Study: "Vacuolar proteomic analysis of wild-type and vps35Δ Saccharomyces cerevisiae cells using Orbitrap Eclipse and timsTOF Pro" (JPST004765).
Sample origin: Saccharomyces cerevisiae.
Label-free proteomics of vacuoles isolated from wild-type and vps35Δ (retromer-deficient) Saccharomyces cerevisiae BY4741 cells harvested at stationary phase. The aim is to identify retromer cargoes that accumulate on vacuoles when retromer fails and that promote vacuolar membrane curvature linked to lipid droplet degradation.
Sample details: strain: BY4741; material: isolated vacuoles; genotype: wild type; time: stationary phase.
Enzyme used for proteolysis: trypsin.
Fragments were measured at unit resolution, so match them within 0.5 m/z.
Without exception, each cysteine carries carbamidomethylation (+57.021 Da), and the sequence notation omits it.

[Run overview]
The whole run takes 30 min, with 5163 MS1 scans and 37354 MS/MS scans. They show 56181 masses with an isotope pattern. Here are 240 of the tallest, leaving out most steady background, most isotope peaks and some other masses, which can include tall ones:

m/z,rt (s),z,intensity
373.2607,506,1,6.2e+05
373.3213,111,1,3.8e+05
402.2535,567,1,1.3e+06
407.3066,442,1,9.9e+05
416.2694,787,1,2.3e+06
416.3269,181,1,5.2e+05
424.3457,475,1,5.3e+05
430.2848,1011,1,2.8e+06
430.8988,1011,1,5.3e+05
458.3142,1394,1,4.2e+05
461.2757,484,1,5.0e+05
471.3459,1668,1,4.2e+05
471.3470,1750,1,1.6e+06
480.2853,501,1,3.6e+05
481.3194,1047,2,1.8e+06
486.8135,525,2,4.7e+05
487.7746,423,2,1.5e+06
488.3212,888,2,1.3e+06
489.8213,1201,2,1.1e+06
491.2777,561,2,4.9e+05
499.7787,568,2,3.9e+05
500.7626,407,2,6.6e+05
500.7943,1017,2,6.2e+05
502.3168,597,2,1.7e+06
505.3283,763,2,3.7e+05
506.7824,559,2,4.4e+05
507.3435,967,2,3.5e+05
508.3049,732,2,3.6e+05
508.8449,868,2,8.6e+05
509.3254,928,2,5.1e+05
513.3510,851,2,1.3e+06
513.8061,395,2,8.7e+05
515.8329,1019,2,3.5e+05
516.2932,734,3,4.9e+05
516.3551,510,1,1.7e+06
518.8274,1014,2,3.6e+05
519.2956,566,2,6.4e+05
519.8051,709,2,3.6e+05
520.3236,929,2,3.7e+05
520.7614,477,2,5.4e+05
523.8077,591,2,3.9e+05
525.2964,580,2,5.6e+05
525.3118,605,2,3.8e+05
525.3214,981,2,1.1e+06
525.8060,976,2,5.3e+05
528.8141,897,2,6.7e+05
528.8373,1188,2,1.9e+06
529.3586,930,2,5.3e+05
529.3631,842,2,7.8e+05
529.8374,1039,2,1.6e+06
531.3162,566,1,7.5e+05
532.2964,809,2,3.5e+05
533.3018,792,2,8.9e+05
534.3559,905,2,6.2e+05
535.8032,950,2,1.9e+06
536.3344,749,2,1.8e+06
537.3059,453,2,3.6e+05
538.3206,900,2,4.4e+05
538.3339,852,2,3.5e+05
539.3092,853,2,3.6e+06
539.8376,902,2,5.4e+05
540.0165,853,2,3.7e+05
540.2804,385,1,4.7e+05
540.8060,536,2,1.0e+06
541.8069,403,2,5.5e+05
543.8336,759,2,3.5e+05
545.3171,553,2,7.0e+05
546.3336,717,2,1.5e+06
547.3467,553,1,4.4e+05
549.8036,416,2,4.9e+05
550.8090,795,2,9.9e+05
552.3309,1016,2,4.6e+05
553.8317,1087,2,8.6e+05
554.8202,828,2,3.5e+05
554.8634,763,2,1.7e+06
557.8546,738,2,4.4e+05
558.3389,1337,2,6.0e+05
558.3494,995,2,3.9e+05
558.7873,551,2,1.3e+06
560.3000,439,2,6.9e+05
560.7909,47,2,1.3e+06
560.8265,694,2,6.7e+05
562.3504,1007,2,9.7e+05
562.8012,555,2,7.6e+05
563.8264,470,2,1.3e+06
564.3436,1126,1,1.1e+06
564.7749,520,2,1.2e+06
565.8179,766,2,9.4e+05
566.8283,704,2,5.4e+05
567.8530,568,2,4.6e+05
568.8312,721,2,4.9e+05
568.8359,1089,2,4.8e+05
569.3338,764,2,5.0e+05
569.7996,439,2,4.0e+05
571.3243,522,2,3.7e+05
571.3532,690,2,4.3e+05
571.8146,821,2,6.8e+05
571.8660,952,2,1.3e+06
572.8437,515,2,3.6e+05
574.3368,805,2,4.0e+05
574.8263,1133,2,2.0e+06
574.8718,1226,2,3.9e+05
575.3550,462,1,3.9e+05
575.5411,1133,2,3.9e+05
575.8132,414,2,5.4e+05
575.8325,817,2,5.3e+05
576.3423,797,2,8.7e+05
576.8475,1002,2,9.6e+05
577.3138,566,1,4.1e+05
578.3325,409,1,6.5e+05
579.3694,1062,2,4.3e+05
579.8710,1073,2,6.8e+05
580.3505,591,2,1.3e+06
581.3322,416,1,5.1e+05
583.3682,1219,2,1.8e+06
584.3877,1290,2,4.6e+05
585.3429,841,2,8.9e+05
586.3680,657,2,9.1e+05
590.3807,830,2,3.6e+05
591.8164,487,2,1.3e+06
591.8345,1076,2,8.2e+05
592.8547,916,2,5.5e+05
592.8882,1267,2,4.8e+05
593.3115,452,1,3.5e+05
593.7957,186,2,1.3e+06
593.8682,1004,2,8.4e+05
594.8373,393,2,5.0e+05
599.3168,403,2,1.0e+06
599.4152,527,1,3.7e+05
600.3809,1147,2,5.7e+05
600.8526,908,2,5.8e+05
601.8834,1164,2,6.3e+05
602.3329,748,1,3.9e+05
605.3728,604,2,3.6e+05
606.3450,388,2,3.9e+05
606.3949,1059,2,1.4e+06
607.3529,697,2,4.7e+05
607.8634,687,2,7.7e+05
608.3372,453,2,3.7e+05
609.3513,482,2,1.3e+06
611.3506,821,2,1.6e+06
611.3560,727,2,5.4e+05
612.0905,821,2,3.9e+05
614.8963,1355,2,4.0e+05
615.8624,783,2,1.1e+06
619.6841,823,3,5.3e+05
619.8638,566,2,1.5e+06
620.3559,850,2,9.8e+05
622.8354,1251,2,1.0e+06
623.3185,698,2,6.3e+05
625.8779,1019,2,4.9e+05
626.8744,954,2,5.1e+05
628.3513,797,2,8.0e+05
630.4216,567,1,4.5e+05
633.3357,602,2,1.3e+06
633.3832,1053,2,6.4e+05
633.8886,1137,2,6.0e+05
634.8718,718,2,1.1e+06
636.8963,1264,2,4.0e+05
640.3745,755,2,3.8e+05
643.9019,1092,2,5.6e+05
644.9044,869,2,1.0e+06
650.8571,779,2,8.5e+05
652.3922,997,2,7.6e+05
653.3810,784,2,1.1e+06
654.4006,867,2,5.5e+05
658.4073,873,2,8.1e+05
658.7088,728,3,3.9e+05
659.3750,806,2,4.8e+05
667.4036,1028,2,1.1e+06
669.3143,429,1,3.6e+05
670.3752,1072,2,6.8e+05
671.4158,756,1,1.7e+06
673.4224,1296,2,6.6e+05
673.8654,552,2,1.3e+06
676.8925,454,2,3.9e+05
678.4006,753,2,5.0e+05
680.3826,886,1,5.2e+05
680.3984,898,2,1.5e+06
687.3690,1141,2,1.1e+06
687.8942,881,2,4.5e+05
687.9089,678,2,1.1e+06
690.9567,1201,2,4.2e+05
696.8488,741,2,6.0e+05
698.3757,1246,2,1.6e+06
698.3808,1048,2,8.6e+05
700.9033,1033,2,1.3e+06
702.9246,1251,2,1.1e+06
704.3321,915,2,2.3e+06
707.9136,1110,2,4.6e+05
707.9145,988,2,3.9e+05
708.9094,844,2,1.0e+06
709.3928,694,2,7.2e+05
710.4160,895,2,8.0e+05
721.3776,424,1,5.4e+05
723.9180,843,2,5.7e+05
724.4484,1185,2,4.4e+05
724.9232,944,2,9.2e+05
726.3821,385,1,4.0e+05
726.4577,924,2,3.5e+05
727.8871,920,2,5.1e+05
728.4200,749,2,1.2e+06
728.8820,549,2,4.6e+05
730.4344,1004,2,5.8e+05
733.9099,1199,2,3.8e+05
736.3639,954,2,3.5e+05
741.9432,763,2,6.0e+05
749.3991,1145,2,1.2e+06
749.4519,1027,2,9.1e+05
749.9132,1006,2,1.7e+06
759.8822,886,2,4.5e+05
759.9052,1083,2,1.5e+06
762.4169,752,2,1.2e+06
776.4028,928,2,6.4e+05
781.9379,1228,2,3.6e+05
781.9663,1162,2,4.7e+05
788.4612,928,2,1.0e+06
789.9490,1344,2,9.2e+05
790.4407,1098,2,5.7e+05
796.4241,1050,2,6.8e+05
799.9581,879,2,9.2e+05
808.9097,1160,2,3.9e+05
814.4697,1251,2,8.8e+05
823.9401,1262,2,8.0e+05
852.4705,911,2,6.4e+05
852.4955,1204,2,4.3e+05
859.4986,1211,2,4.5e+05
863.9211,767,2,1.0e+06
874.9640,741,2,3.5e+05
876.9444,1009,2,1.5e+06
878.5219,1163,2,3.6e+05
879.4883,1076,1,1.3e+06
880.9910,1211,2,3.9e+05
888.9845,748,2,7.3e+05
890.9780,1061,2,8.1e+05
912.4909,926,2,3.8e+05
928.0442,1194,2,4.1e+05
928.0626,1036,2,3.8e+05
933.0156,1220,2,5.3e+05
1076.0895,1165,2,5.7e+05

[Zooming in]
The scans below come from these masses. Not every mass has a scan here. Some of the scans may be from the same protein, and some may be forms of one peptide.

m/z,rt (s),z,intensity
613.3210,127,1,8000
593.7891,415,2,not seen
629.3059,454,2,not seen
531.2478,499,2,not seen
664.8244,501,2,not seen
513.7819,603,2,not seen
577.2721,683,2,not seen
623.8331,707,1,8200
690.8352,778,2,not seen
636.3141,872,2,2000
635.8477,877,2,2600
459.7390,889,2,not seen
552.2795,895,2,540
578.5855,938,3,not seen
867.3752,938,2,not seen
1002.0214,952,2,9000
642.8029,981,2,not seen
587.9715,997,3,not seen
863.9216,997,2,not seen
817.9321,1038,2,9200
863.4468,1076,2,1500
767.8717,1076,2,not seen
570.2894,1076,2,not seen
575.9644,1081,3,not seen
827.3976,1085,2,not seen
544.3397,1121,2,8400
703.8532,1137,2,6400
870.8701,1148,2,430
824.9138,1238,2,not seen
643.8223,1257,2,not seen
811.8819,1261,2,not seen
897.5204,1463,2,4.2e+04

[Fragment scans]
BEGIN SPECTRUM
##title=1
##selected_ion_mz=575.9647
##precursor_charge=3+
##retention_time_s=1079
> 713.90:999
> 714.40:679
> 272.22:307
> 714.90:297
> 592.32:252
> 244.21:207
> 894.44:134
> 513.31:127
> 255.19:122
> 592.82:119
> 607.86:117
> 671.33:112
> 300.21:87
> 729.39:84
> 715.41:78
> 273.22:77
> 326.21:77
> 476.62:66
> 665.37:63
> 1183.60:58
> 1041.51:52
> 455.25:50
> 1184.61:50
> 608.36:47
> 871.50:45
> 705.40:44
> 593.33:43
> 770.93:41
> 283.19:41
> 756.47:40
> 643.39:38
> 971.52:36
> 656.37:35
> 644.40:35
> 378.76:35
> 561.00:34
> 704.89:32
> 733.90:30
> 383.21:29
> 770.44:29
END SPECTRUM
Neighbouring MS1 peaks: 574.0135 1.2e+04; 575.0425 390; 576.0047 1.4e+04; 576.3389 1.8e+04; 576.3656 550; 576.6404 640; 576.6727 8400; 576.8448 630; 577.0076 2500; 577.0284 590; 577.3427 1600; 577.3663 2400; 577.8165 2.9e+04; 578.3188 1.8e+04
Proposed peptide: WLPDLETDIRQDPK, probability 0.99
From: Vacuolar transporter chaperone complex subunit 2 (VTC2, P43585)
Labelled peaks: {"244.21": "y2", "272.22": "a2", "300.21": "b2", "378.76": "y6^2", "607.86": "y10^2", "643.39": "y5", "656.37": "y11-H2O^2", "665.37": "y11^2", "704.89": "y12-H2O^2", "713.90": "y12^2", "756.47": "y6", "770.44": "y13^2", "871.50": "y7"}

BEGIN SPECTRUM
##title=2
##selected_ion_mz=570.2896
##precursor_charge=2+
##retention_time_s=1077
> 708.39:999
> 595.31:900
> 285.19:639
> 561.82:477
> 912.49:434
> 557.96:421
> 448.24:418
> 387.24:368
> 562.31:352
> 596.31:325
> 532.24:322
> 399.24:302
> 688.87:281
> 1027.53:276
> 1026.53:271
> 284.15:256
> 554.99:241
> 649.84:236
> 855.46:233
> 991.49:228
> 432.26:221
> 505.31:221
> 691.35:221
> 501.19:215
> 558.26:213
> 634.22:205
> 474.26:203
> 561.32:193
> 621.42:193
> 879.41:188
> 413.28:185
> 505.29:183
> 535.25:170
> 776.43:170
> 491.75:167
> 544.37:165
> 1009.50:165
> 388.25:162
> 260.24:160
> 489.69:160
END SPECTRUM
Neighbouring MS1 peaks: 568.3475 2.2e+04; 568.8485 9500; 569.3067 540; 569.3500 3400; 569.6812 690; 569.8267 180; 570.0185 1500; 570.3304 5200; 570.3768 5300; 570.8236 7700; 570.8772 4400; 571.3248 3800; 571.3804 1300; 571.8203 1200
Proposed peptide: INGFIFEGDK, probability 0.99
From: Vacuolar transporter chaperone complex subunit 2 (VTC2, P43585)
Labelled peaks: {"285.19": "b3", "432.26": "b4", "448.24": "y4", "561.32": "precursor-H2O^2", "595.31": "y5", "596.31": "y5 13C", "691.35": "y6-NH3", "708.39": "y6", "855.46": "y7", "912.49": "y8", "1009.50": "y9-NH3", "1026.53": "y9"}

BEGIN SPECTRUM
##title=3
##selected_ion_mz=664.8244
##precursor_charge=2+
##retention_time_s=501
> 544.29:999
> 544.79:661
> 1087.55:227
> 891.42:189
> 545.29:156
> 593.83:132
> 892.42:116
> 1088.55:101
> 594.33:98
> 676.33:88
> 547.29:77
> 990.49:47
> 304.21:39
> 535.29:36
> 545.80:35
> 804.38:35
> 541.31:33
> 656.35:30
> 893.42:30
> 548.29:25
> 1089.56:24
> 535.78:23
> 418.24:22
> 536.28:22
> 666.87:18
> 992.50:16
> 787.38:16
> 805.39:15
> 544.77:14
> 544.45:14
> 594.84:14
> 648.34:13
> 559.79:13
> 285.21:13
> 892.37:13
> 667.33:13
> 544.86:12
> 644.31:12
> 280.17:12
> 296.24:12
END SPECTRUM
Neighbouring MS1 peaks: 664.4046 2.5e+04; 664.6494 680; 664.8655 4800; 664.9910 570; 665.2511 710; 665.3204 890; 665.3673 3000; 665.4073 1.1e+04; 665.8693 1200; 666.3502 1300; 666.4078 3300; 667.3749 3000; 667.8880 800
Proposed peptide: AAVPVSQEENER, probability 0.99
From: Vacuolar transporter chaperone complex subunit 2 (VTC2, P43585)
Labelled peaks: {"304.21": "y2", "418.24": "y3", "535.29": "y9-H2O^2", "544.29": "y9^2", "547.29": "y4", "548.29": "y4 13C", "593.83": "y10^2", "676.33": "y5", "804.38": "y6", "805.39": "y6 13C", "891.42": "y7", "892.37": "y7 13C", "990.49": "y8", "1087.55": "y9", "1088.55": "y9 13C"}

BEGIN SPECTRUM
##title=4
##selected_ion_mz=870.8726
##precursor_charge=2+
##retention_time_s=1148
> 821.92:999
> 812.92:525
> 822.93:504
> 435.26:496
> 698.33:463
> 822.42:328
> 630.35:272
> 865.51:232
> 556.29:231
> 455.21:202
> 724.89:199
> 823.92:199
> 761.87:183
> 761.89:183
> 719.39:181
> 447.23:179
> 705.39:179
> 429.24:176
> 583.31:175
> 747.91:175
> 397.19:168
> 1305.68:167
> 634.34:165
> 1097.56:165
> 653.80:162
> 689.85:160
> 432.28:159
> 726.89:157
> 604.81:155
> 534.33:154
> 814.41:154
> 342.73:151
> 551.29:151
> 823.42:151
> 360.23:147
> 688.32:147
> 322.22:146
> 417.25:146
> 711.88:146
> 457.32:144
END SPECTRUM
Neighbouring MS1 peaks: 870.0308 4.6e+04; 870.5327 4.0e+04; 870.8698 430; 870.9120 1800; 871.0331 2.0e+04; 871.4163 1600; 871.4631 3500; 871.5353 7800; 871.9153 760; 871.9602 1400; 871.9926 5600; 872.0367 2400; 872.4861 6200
Proposed peptide: FSSIVS(ph)NDIDM(ox)NFR, probability 0.90
From: Vacuolar transporter chaperone complex subunit 2 (VTC2, P43585)
Labelled peaks: {"322.22": "b3 or y2", "417.25": "b4-H2O", "435.26": "b4", "534.33": "b5", "583.31": "y4", "653.80": "y10^2", "698.33": "y5", "821.92": "precursor-H3PO4^2", "1305.68": "b11"}

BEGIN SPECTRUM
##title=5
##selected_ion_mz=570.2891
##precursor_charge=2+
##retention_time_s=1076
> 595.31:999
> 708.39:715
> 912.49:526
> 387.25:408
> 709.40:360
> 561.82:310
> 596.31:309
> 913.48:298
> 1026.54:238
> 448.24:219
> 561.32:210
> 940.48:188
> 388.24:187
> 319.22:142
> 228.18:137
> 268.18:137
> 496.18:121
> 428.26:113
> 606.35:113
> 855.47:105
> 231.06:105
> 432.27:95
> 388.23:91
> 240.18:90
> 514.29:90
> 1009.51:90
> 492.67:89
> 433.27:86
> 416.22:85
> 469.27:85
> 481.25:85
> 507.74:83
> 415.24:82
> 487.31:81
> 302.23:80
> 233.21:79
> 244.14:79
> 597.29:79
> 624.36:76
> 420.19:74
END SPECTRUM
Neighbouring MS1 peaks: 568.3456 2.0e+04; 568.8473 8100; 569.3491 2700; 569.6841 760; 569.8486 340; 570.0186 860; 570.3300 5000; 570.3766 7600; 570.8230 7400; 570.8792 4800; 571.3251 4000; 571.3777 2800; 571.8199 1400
Same precursor as scan 2 and at about the same time. Shared peaks include scan 2's b4, y4, y5, y6, y7, y8 and y9.
Proposed peptide: INGFIFEGDK, probability 0.99
From: Vacuolar transporter chaperone complex subunit 2 (VTC2, P43585)
Labelled peaks: {"228.18": "b2", "244.14": "y2-H2O", "268.18": "b3-NH3", "302.23": "y3-NH3", "319.22": "y3", "415.24": "b4-NH3", "428.26": "y7^2", "432.27": "b4", "448.24": "y4", "561.32": "precursor-H2O^2", "595.31": "y5", "596.31": "y5 13C", "708.39": "y6", "709.40": "y6 13C", "855.47": "y7", "912.49": "y8", "913.48": "y8 13C", "1009.51": "y9-NH3", "1026.54": "y9"}

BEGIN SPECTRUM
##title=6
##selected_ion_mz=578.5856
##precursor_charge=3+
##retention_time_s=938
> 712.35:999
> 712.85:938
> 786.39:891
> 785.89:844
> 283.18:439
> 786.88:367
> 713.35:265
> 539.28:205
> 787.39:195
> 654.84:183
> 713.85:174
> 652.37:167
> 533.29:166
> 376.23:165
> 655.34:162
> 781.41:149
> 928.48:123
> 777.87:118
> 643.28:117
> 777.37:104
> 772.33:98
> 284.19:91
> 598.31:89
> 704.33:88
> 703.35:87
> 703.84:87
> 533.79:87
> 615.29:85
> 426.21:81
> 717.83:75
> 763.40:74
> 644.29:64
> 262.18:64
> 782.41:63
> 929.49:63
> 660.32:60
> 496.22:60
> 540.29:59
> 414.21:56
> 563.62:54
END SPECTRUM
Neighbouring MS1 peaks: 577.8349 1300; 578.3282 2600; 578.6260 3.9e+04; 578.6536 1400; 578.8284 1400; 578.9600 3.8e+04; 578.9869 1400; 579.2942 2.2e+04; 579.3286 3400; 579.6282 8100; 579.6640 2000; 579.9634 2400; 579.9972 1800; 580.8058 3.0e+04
Proposed peptide: YFDNEHFELYNDK, probability 0.99
From: Vacuolar transporter chaperone complex subunit 2 (VTC2, P43585)
Labelled peaks: {"262.18": "y2", "283.18": "a2", "376.23": "y3", "426.21": "b3", "539.28": "y4", "540.29": "b4", "652.37": "y5", "654.84": "y10^2", "703.35": "y11-H2O^2", "712.35": "y11^2", "763.40": "y6-H2O", "781.41": "y6", "782.41": "y6 13C", "785.89": "y12^2", "928.48": "y7", "929.49": "y7 13C"}

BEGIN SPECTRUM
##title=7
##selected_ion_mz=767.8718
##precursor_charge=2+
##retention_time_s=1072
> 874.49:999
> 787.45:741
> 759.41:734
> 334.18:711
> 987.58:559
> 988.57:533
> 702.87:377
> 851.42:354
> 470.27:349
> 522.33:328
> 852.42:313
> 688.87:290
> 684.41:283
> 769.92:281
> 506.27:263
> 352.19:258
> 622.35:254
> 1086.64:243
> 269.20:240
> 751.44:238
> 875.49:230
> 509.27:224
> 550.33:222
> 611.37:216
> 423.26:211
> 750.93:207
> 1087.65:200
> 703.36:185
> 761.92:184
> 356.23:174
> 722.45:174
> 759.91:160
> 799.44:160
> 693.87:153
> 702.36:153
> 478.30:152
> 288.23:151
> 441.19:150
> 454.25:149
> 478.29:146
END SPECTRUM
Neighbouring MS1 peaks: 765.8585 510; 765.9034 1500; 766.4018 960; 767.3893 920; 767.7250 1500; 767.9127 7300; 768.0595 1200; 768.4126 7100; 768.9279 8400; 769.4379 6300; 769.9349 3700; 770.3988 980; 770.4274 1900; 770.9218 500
Proposed peptide: HGQWLNDLTNSHL, probability 0.99
From: Vacuolar transporter chaperone complex subunit 2 (VTC2, P43585)
Labelled peaks: {"269.20": "y2", "356.23": "y3", "470.27": "y4", "509.27": "b4", "622.35": "b5", "684.41": "y6", "702.36": "b12^2", "799.44": "y7", "851.42": "b7"}

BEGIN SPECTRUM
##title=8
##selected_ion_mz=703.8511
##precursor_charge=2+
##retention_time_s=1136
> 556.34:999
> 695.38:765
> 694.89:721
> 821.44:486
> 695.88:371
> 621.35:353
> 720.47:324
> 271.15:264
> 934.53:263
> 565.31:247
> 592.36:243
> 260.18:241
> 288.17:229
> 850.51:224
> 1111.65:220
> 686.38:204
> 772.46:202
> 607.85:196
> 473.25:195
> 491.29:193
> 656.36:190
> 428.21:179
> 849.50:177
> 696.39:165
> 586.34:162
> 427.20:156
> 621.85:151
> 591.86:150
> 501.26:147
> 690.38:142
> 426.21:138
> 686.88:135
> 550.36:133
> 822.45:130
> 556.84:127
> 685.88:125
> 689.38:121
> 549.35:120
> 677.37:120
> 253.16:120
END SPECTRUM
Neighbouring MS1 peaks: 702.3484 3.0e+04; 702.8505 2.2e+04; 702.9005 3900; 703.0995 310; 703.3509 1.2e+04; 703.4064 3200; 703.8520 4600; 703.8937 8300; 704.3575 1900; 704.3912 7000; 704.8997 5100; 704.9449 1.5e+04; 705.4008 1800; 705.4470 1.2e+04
Proposed peptide: WTGQLSDKPDIF, probability 0.70
From: Vacuolar transporter chaperone complex subunit 2 (VTC2, P43585), if the peptide is right
Labelled peaks: {"260.18": "a2", "271.15": "b2-NH3", "288.17": "b2", "473.25": "b4", "491.29": "y4", "586.34": "b5", "621.35": "b11^2", "656.36": "b6-NH3", "694.89": "precursor-H2O^2", "821.44": "y7", "822.45": "y7 13C", "934.53": "y8"}

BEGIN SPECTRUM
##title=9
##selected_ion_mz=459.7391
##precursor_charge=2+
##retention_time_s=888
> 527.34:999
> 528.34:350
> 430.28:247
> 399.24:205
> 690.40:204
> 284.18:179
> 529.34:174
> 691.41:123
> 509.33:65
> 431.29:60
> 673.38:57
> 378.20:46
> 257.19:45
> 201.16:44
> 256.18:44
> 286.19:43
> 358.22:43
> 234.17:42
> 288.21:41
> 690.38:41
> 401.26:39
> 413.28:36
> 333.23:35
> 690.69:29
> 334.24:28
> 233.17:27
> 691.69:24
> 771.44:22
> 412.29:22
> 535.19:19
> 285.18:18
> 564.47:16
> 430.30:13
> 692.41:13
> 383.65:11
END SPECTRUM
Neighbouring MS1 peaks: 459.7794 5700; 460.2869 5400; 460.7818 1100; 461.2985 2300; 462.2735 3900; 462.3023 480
Proposed peptide: EVYPPWK, probability 0.99
From: Vacuolar transporter chaperone complex subunit 2 (VTC2, P43585)
Labelled peaks: {"201.16": "a2", "333.23": "y2", "412.29": "y3-H2O", "413.28": "y3-NH3", "430.28": "y3", "509.33": "y4-H2O", "527.34": "y4", "528.34": "y4 13C", "673.38": "y5-NH3", "690.40": "y5", "771.44": "y6-H2O"}

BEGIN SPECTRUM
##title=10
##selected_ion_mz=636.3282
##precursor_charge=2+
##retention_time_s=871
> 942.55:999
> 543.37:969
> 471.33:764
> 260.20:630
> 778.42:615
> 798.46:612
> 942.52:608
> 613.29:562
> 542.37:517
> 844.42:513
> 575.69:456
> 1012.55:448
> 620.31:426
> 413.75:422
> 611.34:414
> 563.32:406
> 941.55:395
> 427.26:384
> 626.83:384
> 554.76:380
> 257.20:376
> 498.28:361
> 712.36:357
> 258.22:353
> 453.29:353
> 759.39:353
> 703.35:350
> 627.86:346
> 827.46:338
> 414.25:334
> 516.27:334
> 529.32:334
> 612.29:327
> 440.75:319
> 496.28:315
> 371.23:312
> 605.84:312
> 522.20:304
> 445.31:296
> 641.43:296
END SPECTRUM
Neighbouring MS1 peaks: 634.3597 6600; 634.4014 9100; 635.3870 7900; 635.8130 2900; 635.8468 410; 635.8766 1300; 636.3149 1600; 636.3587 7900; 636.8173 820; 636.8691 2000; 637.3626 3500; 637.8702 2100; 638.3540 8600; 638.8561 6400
Proposed peptide: TDIDAN(deam)VANPLK, probability 0.95
From: Vacuolar transporter chaperone complex subunit 2 (VTC2, P43585)
Labelled peaks: {"260.20": "y2", "414.25": "y8^2", "427.26": "b4-H2O", "445.31": "b4", "453.29": "y4-H2O", "471.33": "y4", "498.28": "b5-H2O", "516.27": "b5", "542.37": "y5", "613.29": "b6-H2O", "641.43": "y6", "712.36": "b7-H2O", "827.46": "y8", "942.55": "y9", "1012.55": "b10"}

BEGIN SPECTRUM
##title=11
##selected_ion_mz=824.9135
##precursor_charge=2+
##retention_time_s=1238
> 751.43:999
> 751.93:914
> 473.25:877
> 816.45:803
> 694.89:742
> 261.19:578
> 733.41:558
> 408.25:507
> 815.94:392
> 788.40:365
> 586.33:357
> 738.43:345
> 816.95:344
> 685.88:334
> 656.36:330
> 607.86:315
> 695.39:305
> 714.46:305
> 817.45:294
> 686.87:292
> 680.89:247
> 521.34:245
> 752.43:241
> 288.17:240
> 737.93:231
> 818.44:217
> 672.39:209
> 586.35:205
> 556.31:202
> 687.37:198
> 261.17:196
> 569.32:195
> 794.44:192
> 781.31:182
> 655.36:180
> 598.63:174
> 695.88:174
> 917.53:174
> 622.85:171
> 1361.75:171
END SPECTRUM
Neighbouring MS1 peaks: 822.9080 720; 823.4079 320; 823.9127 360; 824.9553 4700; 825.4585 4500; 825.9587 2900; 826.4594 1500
Proposed peptide: WTGQLSDKPDIFLE, probability 0.99
From: Vacuolar transporter chaperone complex subunit 2 (VTC2, P43585)
Labelled peaks: {"261.19": "y2", "288.17": "b2", "408.25": "y3", "473.25": "b4", "521.34": "y4", "569.32": "b5-NH3", "586.33": "b5", "655.36": "b6-H2O", "656.36": "b6-NH3", "672.39": "y12-H2O^2", "694.89": "b12^2", "733.41": "y6", "751.43": "b13^2", "788.40": "b7", "815.94": "precursor-H2O^2", "1361.75": "y12"}

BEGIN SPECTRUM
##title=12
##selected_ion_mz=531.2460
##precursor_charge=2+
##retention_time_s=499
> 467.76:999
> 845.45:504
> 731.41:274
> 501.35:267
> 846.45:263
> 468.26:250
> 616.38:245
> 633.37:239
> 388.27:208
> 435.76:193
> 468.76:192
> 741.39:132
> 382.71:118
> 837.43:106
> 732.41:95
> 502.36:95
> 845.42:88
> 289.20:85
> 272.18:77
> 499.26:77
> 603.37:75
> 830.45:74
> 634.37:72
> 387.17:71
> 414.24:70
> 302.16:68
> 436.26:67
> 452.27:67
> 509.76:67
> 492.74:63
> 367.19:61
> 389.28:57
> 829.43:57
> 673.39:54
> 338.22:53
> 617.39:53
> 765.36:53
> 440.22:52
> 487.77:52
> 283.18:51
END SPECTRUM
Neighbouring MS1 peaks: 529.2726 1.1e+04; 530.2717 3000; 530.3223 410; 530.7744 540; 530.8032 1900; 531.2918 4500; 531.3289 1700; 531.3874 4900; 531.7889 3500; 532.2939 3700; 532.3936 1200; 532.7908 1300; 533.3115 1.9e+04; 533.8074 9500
Proposed peptide: SENDDLVNR, probability 0.99
From: Vacuolar transporter chaperone complex subunit 2 (VTC2, P43585)
Labelled peaks: {"272.18": "y2-NH3", "289.20": "y2", "388.27": "y3", "389.28": "y3 13C", "487.77": "y8^2", "501.35": "y4", "502.36": "y4 13C", "616.38": "y5", "617.39": "y5 13C", "731.41": "y6", "732.41": "y6 13C", "845.45": "y7", "846.45": "y7 13C"}

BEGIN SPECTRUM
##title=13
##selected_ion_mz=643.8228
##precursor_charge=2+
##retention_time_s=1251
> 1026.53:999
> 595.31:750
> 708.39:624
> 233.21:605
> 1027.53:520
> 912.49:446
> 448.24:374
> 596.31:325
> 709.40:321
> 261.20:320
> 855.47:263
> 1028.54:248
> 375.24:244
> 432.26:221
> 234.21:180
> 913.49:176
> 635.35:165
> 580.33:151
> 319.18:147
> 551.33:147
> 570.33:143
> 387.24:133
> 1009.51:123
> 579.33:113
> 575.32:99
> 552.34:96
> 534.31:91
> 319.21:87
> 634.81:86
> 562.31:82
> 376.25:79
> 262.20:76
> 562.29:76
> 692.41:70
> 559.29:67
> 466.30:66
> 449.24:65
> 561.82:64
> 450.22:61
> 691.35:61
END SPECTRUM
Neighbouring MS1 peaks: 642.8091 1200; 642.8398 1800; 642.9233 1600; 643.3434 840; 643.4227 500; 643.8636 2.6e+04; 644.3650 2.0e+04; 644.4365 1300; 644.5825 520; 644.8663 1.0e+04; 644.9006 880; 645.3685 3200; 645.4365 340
Against scan 2, this peptide measures about 147.07 Da heavier. Recurring here: that scan's y4, y5, y6, y7, y8 and y9. Shifted by that mass: that scan's b3 to 432.26 (b4 here), b4 to 579.33 (b5 here).
Proposed peptide: FINGFIFEGDK, probability 0.99
From: Vacuolar transporter chaperone complex subunit 2 (VTC2, P43585)
Labelled peaks: {"233.21": "a2", "261.20": "b2", "262.20": "y2", "319.18": "y3", "375.24": "b3", "376.25": "b3 13C", "432.26": "b4", "448.24": "y4", "449.24": "y4 13C", "551.33": "a5", "562.31": "b5-NH3", "570.33": "y10^2", "579.33": "b5", "595.31": "y5", "596.31": "y5 13C", "634.81": "precursor-H2O^2", "691.35": "y6-NH3", "692.41": "b6", "708.39": "y6", "709.40": "y6 13C", "855.47": "y7", "912.49": "y8", "913.49": "y8 13C", "1009.51": "y9-NH3", "1026.53": "y9", "1027.53": "y9 13C"}

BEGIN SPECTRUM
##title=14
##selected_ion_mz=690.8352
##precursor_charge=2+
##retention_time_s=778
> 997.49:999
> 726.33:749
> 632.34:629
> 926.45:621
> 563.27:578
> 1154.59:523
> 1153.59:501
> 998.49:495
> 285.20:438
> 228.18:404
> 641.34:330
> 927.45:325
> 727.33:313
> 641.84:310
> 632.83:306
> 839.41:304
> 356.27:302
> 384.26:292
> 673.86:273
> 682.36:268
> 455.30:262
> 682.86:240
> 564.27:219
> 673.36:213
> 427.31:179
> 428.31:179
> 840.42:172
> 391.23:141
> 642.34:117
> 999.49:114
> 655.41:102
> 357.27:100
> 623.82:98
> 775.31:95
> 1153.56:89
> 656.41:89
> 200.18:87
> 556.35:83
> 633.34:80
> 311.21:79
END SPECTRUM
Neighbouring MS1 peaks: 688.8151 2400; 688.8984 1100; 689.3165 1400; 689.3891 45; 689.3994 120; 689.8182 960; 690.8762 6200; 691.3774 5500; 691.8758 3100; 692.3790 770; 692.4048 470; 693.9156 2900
Proposed peptide: VQGVASLYGDDEK, probability 0.99
From: Vacuolar transporter chaperone complex subunit 2 (VTC2, P43585)
Labelled peaks: {"200.18": "a2", "228.18": "b2", "285.20": "b3", "356.27": "a4", "384.26": "b4", "391.23": "y3", "427.31": "a5", "455.30": "b5", "563.27": "y5", "564.27": "y5 13C", "641.34": "y12^2", "655.41": "b7", "726.33": "y6", "727.33": "y6 13C", "839.41": "y7", "840.42": "y7 13C", "926.45": "y8", "927.45": "y8 13C", "997.49": "y9", "998.49": "y9 13C", "1153.59": "y11"}

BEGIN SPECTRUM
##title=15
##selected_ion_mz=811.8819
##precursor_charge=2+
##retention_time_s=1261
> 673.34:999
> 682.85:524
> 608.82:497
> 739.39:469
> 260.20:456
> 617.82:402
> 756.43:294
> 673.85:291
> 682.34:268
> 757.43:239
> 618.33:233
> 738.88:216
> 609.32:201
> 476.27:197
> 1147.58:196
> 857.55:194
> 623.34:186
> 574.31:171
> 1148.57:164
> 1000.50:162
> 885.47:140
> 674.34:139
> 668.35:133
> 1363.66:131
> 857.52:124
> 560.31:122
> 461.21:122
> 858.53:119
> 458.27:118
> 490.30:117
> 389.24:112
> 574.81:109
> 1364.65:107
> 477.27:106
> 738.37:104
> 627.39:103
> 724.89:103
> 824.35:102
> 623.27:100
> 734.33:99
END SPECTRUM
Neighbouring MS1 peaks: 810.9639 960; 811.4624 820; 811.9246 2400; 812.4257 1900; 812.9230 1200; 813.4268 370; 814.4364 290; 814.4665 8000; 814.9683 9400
Proposed peptide: DLERLEEDFSEIQ, probability 0.99
From: Vacuolar transporter chaperone complex subunit 2 (VTC2, P43585)
Labelled peaks: {"260.20": "y2", "389.24": "y3", "458.27": "y4-H2O", "476.27": "y4", "574.31": "b9^2", "608.82": "b10-H2O^2", "609.32": "b5-H2O", "617.82": "b10^2", "623.34": "y5", "627.39": "b5", "673.34": "b11-H2O^2", "682.34": "b11^2", "738.37": "y6", "738.88": "b12^2", "756.43": "b6", "857.52": "a7", "885.47": "b7", "1000.50": "b8", "1147.58": "b9", "1148.57": "b9 13C", "1363.66": "b11", "1364.65": "b11 13C"}

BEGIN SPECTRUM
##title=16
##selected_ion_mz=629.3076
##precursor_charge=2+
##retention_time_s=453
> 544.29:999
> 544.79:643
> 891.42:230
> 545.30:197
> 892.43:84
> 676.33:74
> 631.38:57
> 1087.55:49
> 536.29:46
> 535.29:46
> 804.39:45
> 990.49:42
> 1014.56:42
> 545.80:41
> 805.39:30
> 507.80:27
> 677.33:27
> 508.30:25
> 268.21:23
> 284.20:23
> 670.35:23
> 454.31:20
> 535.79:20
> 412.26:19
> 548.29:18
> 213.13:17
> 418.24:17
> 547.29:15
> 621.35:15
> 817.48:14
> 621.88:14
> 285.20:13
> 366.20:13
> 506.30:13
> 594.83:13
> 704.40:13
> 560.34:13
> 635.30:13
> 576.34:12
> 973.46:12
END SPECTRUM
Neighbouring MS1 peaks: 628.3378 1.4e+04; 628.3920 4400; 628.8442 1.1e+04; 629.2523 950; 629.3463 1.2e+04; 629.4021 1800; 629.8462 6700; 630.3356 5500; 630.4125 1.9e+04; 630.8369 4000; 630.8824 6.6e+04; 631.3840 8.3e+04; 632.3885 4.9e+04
Against scan 3, this peptide measures about 71.03 Da lighter. Shared peaks include that scan's y3, y4, y5, y6, y7, y8, y9 and y9^2.
Proposed peptide: AVPVSQEENER, probability 0.99
From: Vacuolar transporter chaperone complex subunit 2 (VTC2, P43585)
Labelled peaks: {"268.21": "b3", "418.24": "y3", "454.31": "b5", "535.29": "y9-H2O^2", "544.29": "y9^2", "547.29": "y4", "676.33": "y5", "677.33": "y5 13C", "804.39": "y6", "805.39": "y6 13C", "891.42": "y7", "892.43": "y7 13C", "990.49": "y8", "1087.55": "y9"}

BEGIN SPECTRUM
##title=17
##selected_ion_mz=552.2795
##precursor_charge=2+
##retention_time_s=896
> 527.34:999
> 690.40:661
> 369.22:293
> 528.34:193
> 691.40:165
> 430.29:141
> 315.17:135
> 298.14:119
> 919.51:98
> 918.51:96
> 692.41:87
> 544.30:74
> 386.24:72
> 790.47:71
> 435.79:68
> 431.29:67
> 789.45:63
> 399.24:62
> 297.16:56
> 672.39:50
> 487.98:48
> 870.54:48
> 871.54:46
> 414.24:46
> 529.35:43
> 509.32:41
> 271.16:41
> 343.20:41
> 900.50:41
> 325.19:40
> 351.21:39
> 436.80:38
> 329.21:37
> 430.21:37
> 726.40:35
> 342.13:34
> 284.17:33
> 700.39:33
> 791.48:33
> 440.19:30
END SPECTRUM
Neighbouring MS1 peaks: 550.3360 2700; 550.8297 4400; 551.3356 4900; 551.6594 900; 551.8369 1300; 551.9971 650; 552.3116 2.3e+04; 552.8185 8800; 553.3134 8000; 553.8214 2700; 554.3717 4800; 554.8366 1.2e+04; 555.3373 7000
Compared with scan 9, this peptide measures about 185.08 Da heavier. Shared peaks include scan 9's y3, y4 and y5.
Proposed peptide: ANEVYPPWK, probability 0.99
From: Vacuolar transporter chaperone complex subunit 2 (VTC2, P43585)
Labelled peaks: {"297.16": "b3-H2O", "298.14": "b3-NH3", "315.17": "b3", "414.24": "b4", "430.29": "y3", "509.32": "y4-H2O", "527.34": "y4", "528.34": "y4 13C", "672.39": "y5-H2O", "690.40": "y5", "691.40": "y5 13C", "789.45": "y6", "900.50": "y7-H2O", "918.51": "y7"}

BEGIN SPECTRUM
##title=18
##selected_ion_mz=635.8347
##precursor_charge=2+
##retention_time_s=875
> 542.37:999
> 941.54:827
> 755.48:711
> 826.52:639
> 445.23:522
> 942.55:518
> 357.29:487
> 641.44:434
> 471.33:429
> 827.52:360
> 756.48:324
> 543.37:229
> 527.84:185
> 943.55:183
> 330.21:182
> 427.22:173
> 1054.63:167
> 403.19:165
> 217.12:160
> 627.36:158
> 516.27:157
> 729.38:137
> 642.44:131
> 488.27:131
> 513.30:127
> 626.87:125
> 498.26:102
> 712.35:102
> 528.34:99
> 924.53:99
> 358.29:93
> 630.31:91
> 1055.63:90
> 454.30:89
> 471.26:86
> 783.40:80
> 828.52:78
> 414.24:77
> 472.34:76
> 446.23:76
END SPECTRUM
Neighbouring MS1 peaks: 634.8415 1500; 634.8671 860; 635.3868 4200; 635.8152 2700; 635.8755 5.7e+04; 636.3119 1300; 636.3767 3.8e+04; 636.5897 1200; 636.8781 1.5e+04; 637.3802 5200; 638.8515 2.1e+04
Relative to scan 10, the neutral mass is about 0.99 Da lighter. Shared peaks include scan 10's b4, b5, y4, y5, y6 and y8^2.
Proposed peptide: TDIDANVANPLK, probability 0.99
From: Vacuolar transporter chaperone complex subunit 2 (VTC2, P43585)
Labelled peaks: {"217.12": "b2", "330.21": "b3", "357.29": "y3", "358.29": "y3 13C", "414.24": "y8^2", "427.22": "b4-H2O", "445.23": "b4", "446.23": "b4 13C", "454.30": "y4-NH3", "471.33": "y4", "472.34": "y4 13C", "488.27": "a5", "498.26": "b5-H2O", "516.27": "b5", "527.84": "y10^2", "542.37": "y5", "543.37": "y5 13C", "626.87": "precursor-H2O^2", "630.31": "b6", "641.44": "y6", "642.44": "y6 13C", "712.35": "b7-NH3", "729.38": "b7", "755.48": "y7", "756.48": "y7 13C", "783.40": "b8-NH3", "826.52": "y8", "827.52": "y8 13C", "924.53": "y9-NH3", "941.54": "y9", "942.55": "y9 13C", "1054.63": "y10", "1055.63": "y10 13C"}

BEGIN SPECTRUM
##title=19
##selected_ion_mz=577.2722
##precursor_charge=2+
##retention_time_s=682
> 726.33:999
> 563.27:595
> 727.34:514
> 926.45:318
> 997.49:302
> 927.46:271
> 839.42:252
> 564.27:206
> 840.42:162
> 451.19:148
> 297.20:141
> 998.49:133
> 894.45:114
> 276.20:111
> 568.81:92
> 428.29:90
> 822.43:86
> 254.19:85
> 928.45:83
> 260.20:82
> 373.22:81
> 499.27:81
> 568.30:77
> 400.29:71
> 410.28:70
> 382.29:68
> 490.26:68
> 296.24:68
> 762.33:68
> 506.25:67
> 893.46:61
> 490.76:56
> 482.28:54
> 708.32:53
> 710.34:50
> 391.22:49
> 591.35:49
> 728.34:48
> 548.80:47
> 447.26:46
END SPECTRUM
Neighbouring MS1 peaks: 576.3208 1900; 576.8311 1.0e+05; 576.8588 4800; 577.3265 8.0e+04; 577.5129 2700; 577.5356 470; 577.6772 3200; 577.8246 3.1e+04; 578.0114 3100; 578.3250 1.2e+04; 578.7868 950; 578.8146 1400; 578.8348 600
Compared with scan 14, the neutral mass is about 227.13 Da lighter. The peaks in common include that scan's y3, y5, y6, y7, y8 and y9. Shifted by that mass: that scan's b7 to 428.29 (b5 here).
Proposed peptide: GVASLYGDDEK, probability 0.99
From: Vacuolar transporter chaperone complex subunit 2 (VTC2, P43585)
Labelled peaks: {"276.20": "y2", "297.20": "b4-H2O", "373.22": "y3-H2O", "391.22": "y3", "400.29": "a5", "410.28": "b5-H2O", "428.29": "b5", "490.26": "y9-H2O^2", "499.27": "y9^2", "506.25": "y4", "548.80": "y10^2", "563.27": "y5", "564.27": "y5 13C", "568.30": "precursor-H2O^2", "591.35": "b6", "708.32": "y6-H2O", "726.33": "y6", "727.34": "y6 13C", "822.43": "y7-NH3", "839.42": "y7", "840.42": "y7 13C", "926.45": "y8", "997.49": "y9", "998.49": "y9 13C"}

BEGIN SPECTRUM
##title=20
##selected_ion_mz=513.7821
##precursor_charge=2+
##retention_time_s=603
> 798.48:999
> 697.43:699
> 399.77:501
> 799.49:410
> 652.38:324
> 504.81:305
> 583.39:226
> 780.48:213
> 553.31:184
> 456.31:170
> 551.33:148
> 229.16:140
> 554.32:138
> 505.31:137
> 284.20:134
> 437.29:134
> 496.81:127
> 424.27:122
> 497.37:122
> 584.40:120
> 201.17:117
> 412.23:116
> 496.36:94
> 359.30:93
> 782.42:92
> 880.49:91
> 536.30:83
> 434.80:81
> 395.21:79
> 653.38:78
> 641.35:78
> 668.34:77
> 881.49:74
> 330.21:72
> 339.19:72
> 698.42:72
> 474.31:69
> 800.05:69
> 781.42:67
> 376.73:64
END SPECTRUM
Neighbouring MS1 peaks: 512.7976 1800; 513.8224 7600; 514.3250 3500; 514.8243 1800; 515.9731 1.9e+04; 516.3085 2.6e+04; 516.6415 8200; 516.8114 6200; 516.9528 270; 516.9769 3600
Proposed peptide: DLTNSHLVK, probability 0.99
From: Vacuolar transporter chaperone complex subunit 2 (VTC2, P43585)
Labelled peaks: {"201.17": "a2", "229.16": "b2", "330.21": "b3", "359.30": "y3", "399.77": "y7^2", "456.31": "y8^2", "496.36": "y4", "504.81": "precursor-H2O^2", "583.39": "y5", "668.34": "b6", "697.43": "y6", "698.42": "y6 13C", "780.48": "y7-H2O", "798.48": "y7", "799.49": "y7 13C", "880.49": "b8"}

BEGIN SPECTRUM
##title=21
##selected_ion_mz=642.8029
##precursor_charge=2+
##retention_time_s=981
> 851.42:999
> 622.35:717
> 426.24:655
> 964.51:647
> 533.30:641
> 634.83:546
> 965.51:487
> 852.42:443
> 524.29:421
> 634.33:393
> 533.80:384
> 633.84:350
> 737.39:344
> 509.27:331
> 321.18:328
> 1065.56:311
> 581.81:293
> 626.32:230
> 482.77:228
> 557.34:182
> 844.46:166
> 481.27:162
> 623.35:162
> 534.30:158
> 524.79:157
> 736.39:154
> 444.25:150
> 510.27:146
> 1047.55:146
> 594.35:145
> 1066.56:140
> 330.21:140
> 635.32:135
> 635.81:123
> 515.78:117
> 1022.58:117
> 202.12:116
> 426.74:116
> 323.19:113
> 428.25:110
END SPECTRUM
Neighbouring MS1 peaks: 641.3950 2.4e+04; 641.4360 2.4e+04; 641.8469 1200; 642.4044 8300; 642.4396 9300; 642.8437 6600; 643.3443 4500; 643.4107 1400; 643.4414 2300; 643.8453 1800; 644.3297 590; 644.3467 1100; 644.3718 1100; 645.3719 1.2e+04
Compared with scan 7, this peptide measures about 250.14 Da lighter. The peaks in common include that scan's b4, b5 and b7.
Proposed peptide: HGQWLNDLTNS, probability 0.99
From: Vacuolar transporter chaperone complex subunit 2 (VTC2, P43585)
Labelled peaks: {"202.12": "y2-H2O", "321.18": "y3", "323.19": "b3", "426.24": "b7^2", "481.27": "a4", "482.77": "b8^2", "509.27": "b4", "510.27": "b4 13C", "533.30": "b9^2", "594.35": "a5", "622.35": "b5", "623.35": "b5 13C", "633.84": "precursor-H2O^2", "736.39": "b6", "851.42": "b7", "852.42": "b7 13C", "964.51": "b8", "965.51": "b8 13C", "1047.55": "b9-H2O", "1065.56": "b9", "1066.56": "b9 13C"}

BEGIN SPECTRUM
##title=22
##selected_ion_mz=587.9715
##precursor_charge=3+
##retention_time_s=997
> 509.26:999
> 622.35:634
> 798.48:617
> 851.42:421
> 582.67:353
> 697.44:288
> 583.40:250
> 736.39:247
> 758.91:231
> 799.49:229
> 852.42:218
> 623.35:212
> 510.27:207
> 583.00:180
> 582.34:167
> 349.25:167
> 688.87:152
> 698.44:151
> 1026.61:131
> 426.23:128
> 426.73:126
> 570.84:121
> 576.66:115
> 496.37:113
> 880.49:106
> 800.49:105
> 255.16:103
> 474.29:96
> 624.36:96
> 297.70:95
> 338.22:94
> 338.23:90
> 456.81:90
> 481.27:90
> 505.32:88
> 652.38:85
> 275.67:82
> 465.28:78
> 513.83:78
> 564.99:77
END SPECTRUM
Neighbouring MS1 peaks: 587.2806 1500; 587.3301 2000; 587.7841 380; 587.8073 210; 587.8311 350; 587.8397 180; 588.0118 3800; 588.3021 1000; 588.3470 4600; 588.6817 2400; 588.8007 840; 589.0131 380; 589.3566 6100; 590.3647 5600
Against scan 7, the neutral mass is about 227.16 Da heavier. Recurring here: scan 7's b4, b5 and b7. Moved by the same mass: that scan's y2 to 496.37 (y4 here), y3 to 583.40 (y5 here), y4 to 697.44 (y6 here), y7 to 1026.61 (y9 here).
Proposed peptide: HGQWLNDLTNSHLVK, probability 0.99
From: Vacuolar transporter chaperone complex subunit 2 (VTC2, P43585)
Labelled peaks: {"255.16": "b4^2", "349.25": "y6^2", "426.23": "b7^2", "481.27": "a4", "496.37": "y4", "509.26": "b4", "510.27": "b4 13C", "513.83": "y9^2", "570.84": "y10^2", "583.40": "y5", "622.35": "b5", "623.35": "b5 13C", "697.44": "y6", "698.44": "y6 13C", "736.39": "b6", "758.91": "b13^2", "798.48": "y7", "799.49": "y7 13C", "851.42": "b7", "852.42": "b7 13C", "1026.61": "y9"}

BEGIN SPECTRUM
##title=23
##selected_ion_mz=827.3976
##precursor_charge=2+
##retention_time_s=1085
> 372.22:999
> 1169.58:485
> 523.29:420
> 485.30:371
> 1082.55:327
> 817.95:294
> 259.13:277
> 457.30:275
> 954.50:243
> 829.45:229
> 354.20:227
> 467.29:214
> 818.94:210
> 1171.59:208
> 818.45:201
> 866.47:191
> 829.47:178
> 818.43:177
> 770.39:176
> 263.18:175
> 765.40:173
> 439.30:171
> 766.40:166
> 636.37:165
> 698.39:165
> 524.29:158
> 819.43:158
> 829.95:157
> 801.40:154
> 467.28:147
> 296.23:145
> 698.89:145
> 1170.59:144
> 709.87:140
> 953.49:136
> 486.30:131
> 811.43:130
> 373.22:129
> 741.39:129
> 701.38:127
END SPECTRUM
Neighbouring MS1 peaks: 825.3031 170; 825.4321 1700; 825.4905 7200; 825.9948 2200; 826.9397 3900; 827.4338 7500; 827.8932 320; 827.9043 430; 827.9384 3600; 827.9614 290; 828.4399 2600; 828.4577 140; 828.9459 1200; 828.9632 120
Proposed peptide: EELLSESTELDNFK, probability 0.99
From: Vacuolar transporter chaperone complex subunit 2 (VTC2, P43585)
Labelled peaks: {"259.13": "b2", "354.20": "b3-H2O", "372.22": "b3", "373.22": "b3 13C", "457.30": "a4", "467.29": "b4-H2O", "485.30": "b4", "486.30": "b4 13C", "523.29": "y4", "524.29": "y4 13C", "636.37": "y5", "698.39": "y12^2", "701.38": "b6", "765.40": "y6", "770.39": "b7-H2O", "818.45": "precursor-H2O^2", "866.47": "y7", "953.49": "y8", "1082.55": "y9", "1169.58": "y10", "1170.59": "y10 13C"}

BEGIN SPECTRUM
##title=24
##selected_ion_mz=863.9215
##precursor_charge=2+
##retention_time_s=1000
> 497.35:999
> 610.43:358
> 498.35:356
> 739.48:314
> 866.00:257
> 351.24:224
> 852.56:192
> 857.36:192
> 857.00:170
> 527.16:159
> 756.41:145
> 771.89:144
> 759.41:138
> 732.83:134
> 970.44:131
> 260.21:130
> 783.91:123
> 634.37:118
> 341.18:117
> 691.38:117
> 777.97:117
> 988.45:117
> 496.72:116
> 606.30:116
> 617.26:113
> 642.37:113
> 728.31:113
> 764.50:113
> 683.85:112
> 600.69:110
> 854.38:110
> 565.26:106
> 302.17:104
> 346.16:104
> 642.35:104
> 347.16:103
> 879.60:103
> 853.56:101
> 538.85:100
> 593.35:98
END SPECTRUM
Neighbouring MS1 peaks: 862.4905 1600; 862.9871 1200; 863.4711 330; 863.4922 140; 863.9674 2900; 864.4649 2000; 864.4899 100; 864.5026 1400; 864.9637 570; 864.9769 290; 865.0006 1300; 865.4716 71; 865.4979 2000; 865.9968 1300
Proposed peptide: GVDSEEEEIELPPGVK, probability 0.90
From: Vacuolar transporter chaperone complex subunit 2 (VTC2, P43585)
Labelled peaks: {"341.18": "b4-H2O", "497.35": "y5", "498.35": "y5 13C", "610.43": "y6", "617.26": "b6", "728.31": "b7-H2O", "739.48": "y7", "852.56": "y8", "853.56": "y8 13C", "857.36": "b8-H2O", "970.44": "b9-H2O", "988.45": "b9"}

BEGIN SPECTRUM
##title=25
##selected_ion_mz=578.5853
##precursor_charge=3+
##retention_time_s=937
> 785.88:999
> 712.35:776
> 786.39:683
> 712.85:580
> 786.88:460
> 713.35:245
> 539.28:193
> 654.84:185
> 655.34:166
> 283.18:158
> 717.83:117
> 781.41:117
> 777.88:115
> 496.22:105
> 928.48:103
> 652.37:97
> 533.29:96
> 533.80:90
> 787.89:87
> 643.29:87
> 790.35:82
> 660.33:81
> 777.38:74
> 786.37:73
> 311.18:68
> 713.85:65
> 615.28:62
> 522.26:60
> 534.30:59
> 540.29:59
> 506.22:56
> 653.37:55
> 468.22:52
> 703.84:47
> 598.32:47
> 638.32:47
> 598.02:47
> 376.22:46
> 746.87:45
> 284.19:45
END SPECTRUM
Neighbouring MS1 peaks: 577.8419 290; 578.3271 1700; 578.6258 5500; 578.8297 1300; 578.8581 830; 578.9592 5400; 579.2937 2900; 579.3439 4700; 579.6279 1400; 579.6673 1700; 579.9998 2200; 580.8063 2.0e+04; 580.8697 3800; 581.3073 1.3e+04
The same precursor as scan 6 and at about the same time. The peaks in common include that scan's y3, y4, y5, y6, y7, y10^2, y11^2 and y12^2.
Proposed peptide: YFDNEHFELYNDK, probability 0.99
From: Vacuolar transporter chaperone complex subunit 2 (VTC2, P43585)
Labelled peaks: {"283.18": "a2", "311.18": "b2", "376.22": "y3", "468.22": "b7-H2O^2", "539.28": "y4", "540.29": "b4", "598.02": "y9^2", "652.37": "y5", "654.84": "y10^2", "712.35": "y11^2", "781.41": "y6", "785.88": "y12^2", "928.48": "y7"}

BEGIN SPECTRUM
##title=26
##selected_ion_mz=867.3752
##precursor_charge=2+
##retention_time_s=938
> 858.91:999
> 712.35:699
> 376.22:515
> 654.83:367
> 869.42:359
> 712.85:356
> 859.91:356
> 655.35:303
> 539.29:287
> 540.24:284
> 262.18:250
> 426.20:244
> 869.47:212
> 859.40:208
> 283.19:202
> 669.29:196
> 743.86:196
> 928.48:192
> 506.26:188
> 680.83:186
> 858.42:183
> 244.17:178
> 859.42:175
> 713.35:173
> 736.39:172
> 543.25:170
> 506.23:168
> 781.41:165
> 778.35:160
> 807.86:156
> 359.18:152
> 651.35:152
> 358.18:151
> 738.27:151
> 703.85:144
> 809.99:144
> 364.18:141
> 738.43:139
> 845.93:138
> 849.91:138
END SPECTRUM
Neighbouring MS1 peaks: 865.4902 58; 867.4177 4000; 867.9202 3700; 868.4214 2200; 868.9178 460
Same neutral mass as scan 6, at another charge and at about the same time. The peaks in common include that scan's b4, y2, y3, y4, y6, y7, y10^2 and y11^2.
Proposed peptide: YFDNEHFELYNDK, probability 0.99
From: Vacuolar transporter chaperone complex subunit 2 (VTC2, P43585)
Labelled peaks: {"244.17": "y2-H2O", "262.18": "y2", "283.19": "a2", "358.18": "y3-H2O", "359.18": "y3-NH3", "376.22": "y3", "426.20": "b3", "539.29": "y4", "540.24": "b4", "651.35": "b5-H2O", "654.83": "y10^2", "669.29": "b5", "712.35": "y11^2", "778.35": "a6", "781.41": "y6", "858.42": "precursor-H2O^2", "928.48": "y7"}

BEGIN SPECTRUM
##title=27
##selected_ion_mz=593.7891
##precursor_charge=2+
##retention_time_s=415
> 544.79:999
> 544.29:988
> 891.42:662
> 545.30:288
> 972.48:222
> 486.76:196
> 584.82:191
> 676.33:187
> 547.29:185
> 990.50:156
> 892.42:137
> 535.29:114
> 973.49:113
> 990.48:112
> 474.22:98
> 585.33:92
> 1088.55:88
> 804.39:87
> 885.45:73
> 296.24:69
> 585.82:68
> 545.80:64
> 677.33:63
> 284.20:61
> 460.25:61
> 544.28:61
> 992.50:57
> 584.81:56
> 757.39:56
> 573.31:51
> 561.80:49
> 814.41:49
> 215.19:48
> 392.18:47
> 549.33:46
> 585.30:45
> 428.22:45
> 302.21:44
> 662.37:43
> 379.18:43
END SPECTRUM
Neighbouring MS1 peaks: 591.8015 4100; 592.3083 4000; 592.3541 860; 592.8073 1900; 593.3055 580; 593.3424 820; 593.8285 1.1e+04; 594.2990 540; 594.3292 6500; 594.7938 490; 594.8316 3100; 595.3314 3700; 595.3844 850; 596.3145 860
Relative to scan 16, this peptide measures about 71.04 Da lighter. The peaks in common include scan 16's y4, y5, y6, y7, y8 and y9^2.
Proposed peptide: VPVSQEENER, probability 0.99
From: Vacuolar transporter chaperone complex subunit 2 (VTC2, P43585)
Labelled peaks: {"296.24": "b3", "486.76": "y8-H2O^2", "535.29": "y9-H2O^2", "544.29": "y9^2", "547.29": "y4", "584.82": "precursor-H2O^2", "676.33": "y5", "677.33": "y5 13C", "804.39": "y6", "891.42": "y7", "892.42": "y7 13C", "972.48": "y8-H2O", "990.50": "y8"}

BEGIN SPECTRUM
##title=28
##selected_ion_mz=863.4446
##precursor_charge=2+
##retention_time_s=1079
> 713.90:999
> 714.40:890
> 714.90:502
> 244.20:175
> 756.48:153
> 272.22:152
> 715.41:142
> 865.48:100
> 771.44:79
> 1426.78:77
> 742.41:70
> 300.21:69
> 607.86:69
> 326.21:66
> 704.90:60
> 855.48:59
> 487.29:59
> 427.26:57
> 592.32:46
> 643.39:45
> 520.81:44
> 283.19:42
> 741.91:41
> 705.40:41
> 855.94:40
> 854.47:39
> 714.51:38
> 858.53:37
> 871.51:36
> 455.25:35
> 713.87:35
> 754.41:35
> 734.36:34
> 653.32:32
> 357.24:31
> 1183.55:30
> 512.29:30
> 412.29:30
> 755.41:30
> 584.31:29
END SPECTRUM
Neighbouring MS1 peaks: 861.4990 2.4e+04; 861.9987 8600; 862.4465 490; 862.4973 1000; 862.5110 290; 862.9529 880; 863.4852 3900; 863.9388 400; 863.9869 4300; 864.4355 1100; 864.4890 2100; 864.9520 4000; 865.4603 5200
Same neutral mass as scan 1, in a different charge state and at about the same time. Shared peaks include scan 1's b2, y2, y5, y6, y7, y10^2 and y12^2.
Proposed peptide: WLPDLETDIRQDPK, probability 0.99
From: Vacuolar transporter chaperone complex subunit 2 (VTC2, P43585)
Labelled peaks: {"244.20": "y2", "272.22": "a2", "283.19": "b2-NH3", "300.21": "b2", "427.26": "y7-H2O^2", "487.29": "y4", "512.29": "b4", "607.86": "y10^2", "643.39": "y5", "704.90": "y12-H2O^2", "713.90": "y12^2", "741.91": "b12^2", "754.41": "b6", "756.48": "y6", "855.48": "b7", "871.51": "y7", "1426.78": "y12"}

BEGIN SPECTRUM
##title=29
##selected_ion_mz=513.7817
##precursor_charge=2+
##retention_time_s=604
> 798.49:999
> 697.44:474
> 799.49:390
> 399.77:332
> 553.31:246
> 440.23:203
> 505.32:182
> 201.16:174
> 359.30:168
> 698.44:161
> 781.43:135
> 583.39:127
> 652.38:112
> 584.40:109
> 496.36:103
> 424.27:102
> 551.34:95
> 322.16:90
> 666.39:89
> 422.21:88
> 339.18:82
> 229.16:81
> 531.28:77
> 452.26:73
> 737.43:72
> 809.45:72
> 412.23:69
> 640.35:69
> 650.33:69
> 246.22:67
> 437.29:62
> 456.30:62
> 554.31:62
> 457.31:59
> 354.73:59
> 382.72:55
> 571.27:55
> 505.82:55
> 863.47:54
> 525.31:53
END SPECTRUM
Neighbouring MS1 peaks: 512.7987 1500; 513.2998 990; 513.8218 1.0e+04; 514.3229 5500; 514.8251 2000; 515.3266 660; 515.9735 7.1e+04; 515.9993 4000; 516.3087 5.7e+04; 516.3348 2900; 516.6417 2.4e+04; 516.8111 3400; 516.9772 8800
Same precursor as scan 20 and at about the same time. Recurring here: that scan's b2, y3, y4, y5, y6, y7, y7^2 and y8^2.
Proposed peptide: DLTNSHLVK, probability 0.99
From: Vacuolar transporter chaperone complex subunit 2 (VTC2, P43585)
Labelled peaks: {"201.16": "a2", "229.16": "b2", "246.22": "y2", "359.30": "y3", "399.77": "y7^2", "456.30": "y8^2", "496.36": "y4", "531.28": "b5", "583.39": "y5", "640.35": "a6", "650.33": "b6-H2O", "697.44": "y6", "698.44": "y6 13C", "781.43": "b7", "798.49": "y7", "799.49": "y7 13C", "863.47": "b8-NH3"}

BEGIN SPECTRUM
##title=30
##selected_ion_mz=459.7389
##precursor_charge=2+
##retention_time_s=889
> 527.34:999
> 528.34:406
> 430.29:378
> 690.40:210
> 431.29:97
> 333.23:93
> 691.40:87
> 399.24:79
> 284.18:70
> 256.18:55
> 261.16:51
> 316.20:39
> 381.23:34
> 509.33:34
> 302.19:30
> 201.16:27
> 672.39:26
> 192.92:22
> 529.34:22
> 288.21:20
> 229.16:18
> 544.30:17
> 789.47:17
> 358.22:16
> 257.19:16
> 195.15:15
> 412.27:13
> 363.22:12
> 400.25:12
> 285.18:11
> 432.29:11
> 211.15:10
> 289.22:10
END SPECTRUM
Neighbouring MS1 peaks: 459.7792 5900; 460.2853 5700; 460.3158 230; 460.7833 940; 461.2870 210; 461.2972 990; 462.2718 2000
Same precursor as scan 9 and at about the same time. Shared peaks include that scan's y2, y3, y4 and y5.
Proposed peptide: EVYPPWK, probability 0.99
From: Vacuolar transporter chaperone complex subunit 2 (VTC2, P43585)
Labelled peaks: {"201.16": "a2", "316.20": "y2-NH3", "333.23": "y2", "430.29": "y3", "431.29": "y3 13C", "509.33": "y4-H2O", "527.34": "y4", "528.34": "y4 13C", "672.39": "y5-H2O", "690.40": "y5", "691.40": "y5 13C"}

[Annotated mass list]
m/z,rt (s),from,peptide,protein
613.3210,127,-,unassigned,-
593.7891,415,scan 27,VPVSQEENER,VTC2
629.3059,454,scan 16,AVPVSQEENER,VTC2
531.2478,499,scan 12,SENDDLVNR,VTC2
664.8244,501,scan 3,AAVPVSQEENER,VTC2
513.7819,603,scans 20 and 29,DLTNSHLVK,VTC2
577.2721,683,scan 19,GVASLYGDDEK,VTC2
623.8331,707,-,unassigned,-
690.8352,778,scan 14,VQGVASLYGDDEK,VTC2
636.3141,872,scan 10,TDIDAN(deam)VANPLK,VTC2
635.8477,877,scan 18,TDIDANVANPLK,VTC2
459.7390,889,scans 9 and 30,EVYPPWK,VTC2
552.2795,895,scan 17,ANEVYPPWK,VTC2
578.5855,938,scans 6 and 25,YFDNEHFELYNDK,VTC2
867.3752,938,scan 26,YFDNEHFELYNDK,VTC2
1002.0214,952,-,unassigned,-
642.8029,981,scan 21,HGQWLNDLTNS,VTC2
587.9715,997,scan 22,HGQWLNDLTNSHLVK,VTC2
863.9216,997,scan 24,GVDSEEEEIELPPGVK,VTC2
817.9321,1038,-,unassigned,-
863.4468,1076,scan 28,WLPDLETDIRQDPK,VTC2
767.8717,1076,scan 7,HGQWLNDLTNSHL,VTC2
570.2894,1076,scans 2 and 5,INGFIFEGDK,VTC2
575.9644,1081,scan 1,WLPDLETDIRQDPK,VTC2
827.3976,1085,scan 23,EELLSESTELDNFK,VTC2
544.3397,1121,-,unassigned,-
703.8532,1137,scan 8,WTGQLSDKPDIF (uncertain),"VTC2, if the peptide is right"
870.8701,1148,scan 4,FSSIVS(ph)NDIDM(ox)NFR,VTC2
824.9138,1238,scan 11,WTGQLSDKPDIFLE,VTC2
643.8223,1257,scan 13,FINGFIFEGDK,VTC2
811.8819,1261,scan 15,DLERLEEDFSEIQ,VTC2
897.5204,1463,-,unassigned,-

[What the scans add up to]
- Scans 1, 2, 3, 4, 5, 6, 7, 9, 10, 11, 12, 13, 14, 15, 16, 17, 18, 19, 20, 21, 22, 23, 24, 25, 26, 27, 28, 29 and 30: 22 peptides of Vacuolar transporter chaperone complex subunit 2 (VTC2, P43585). These scans cover residues 8-16, 105-118, 191-204, 236-244, 282-294, 308-321, 347-357, 376-388, 448-459, 501-515, 524-536, 543-556, 592-603 and 654-669 of its 828 residues. Scan 8 may belong here too.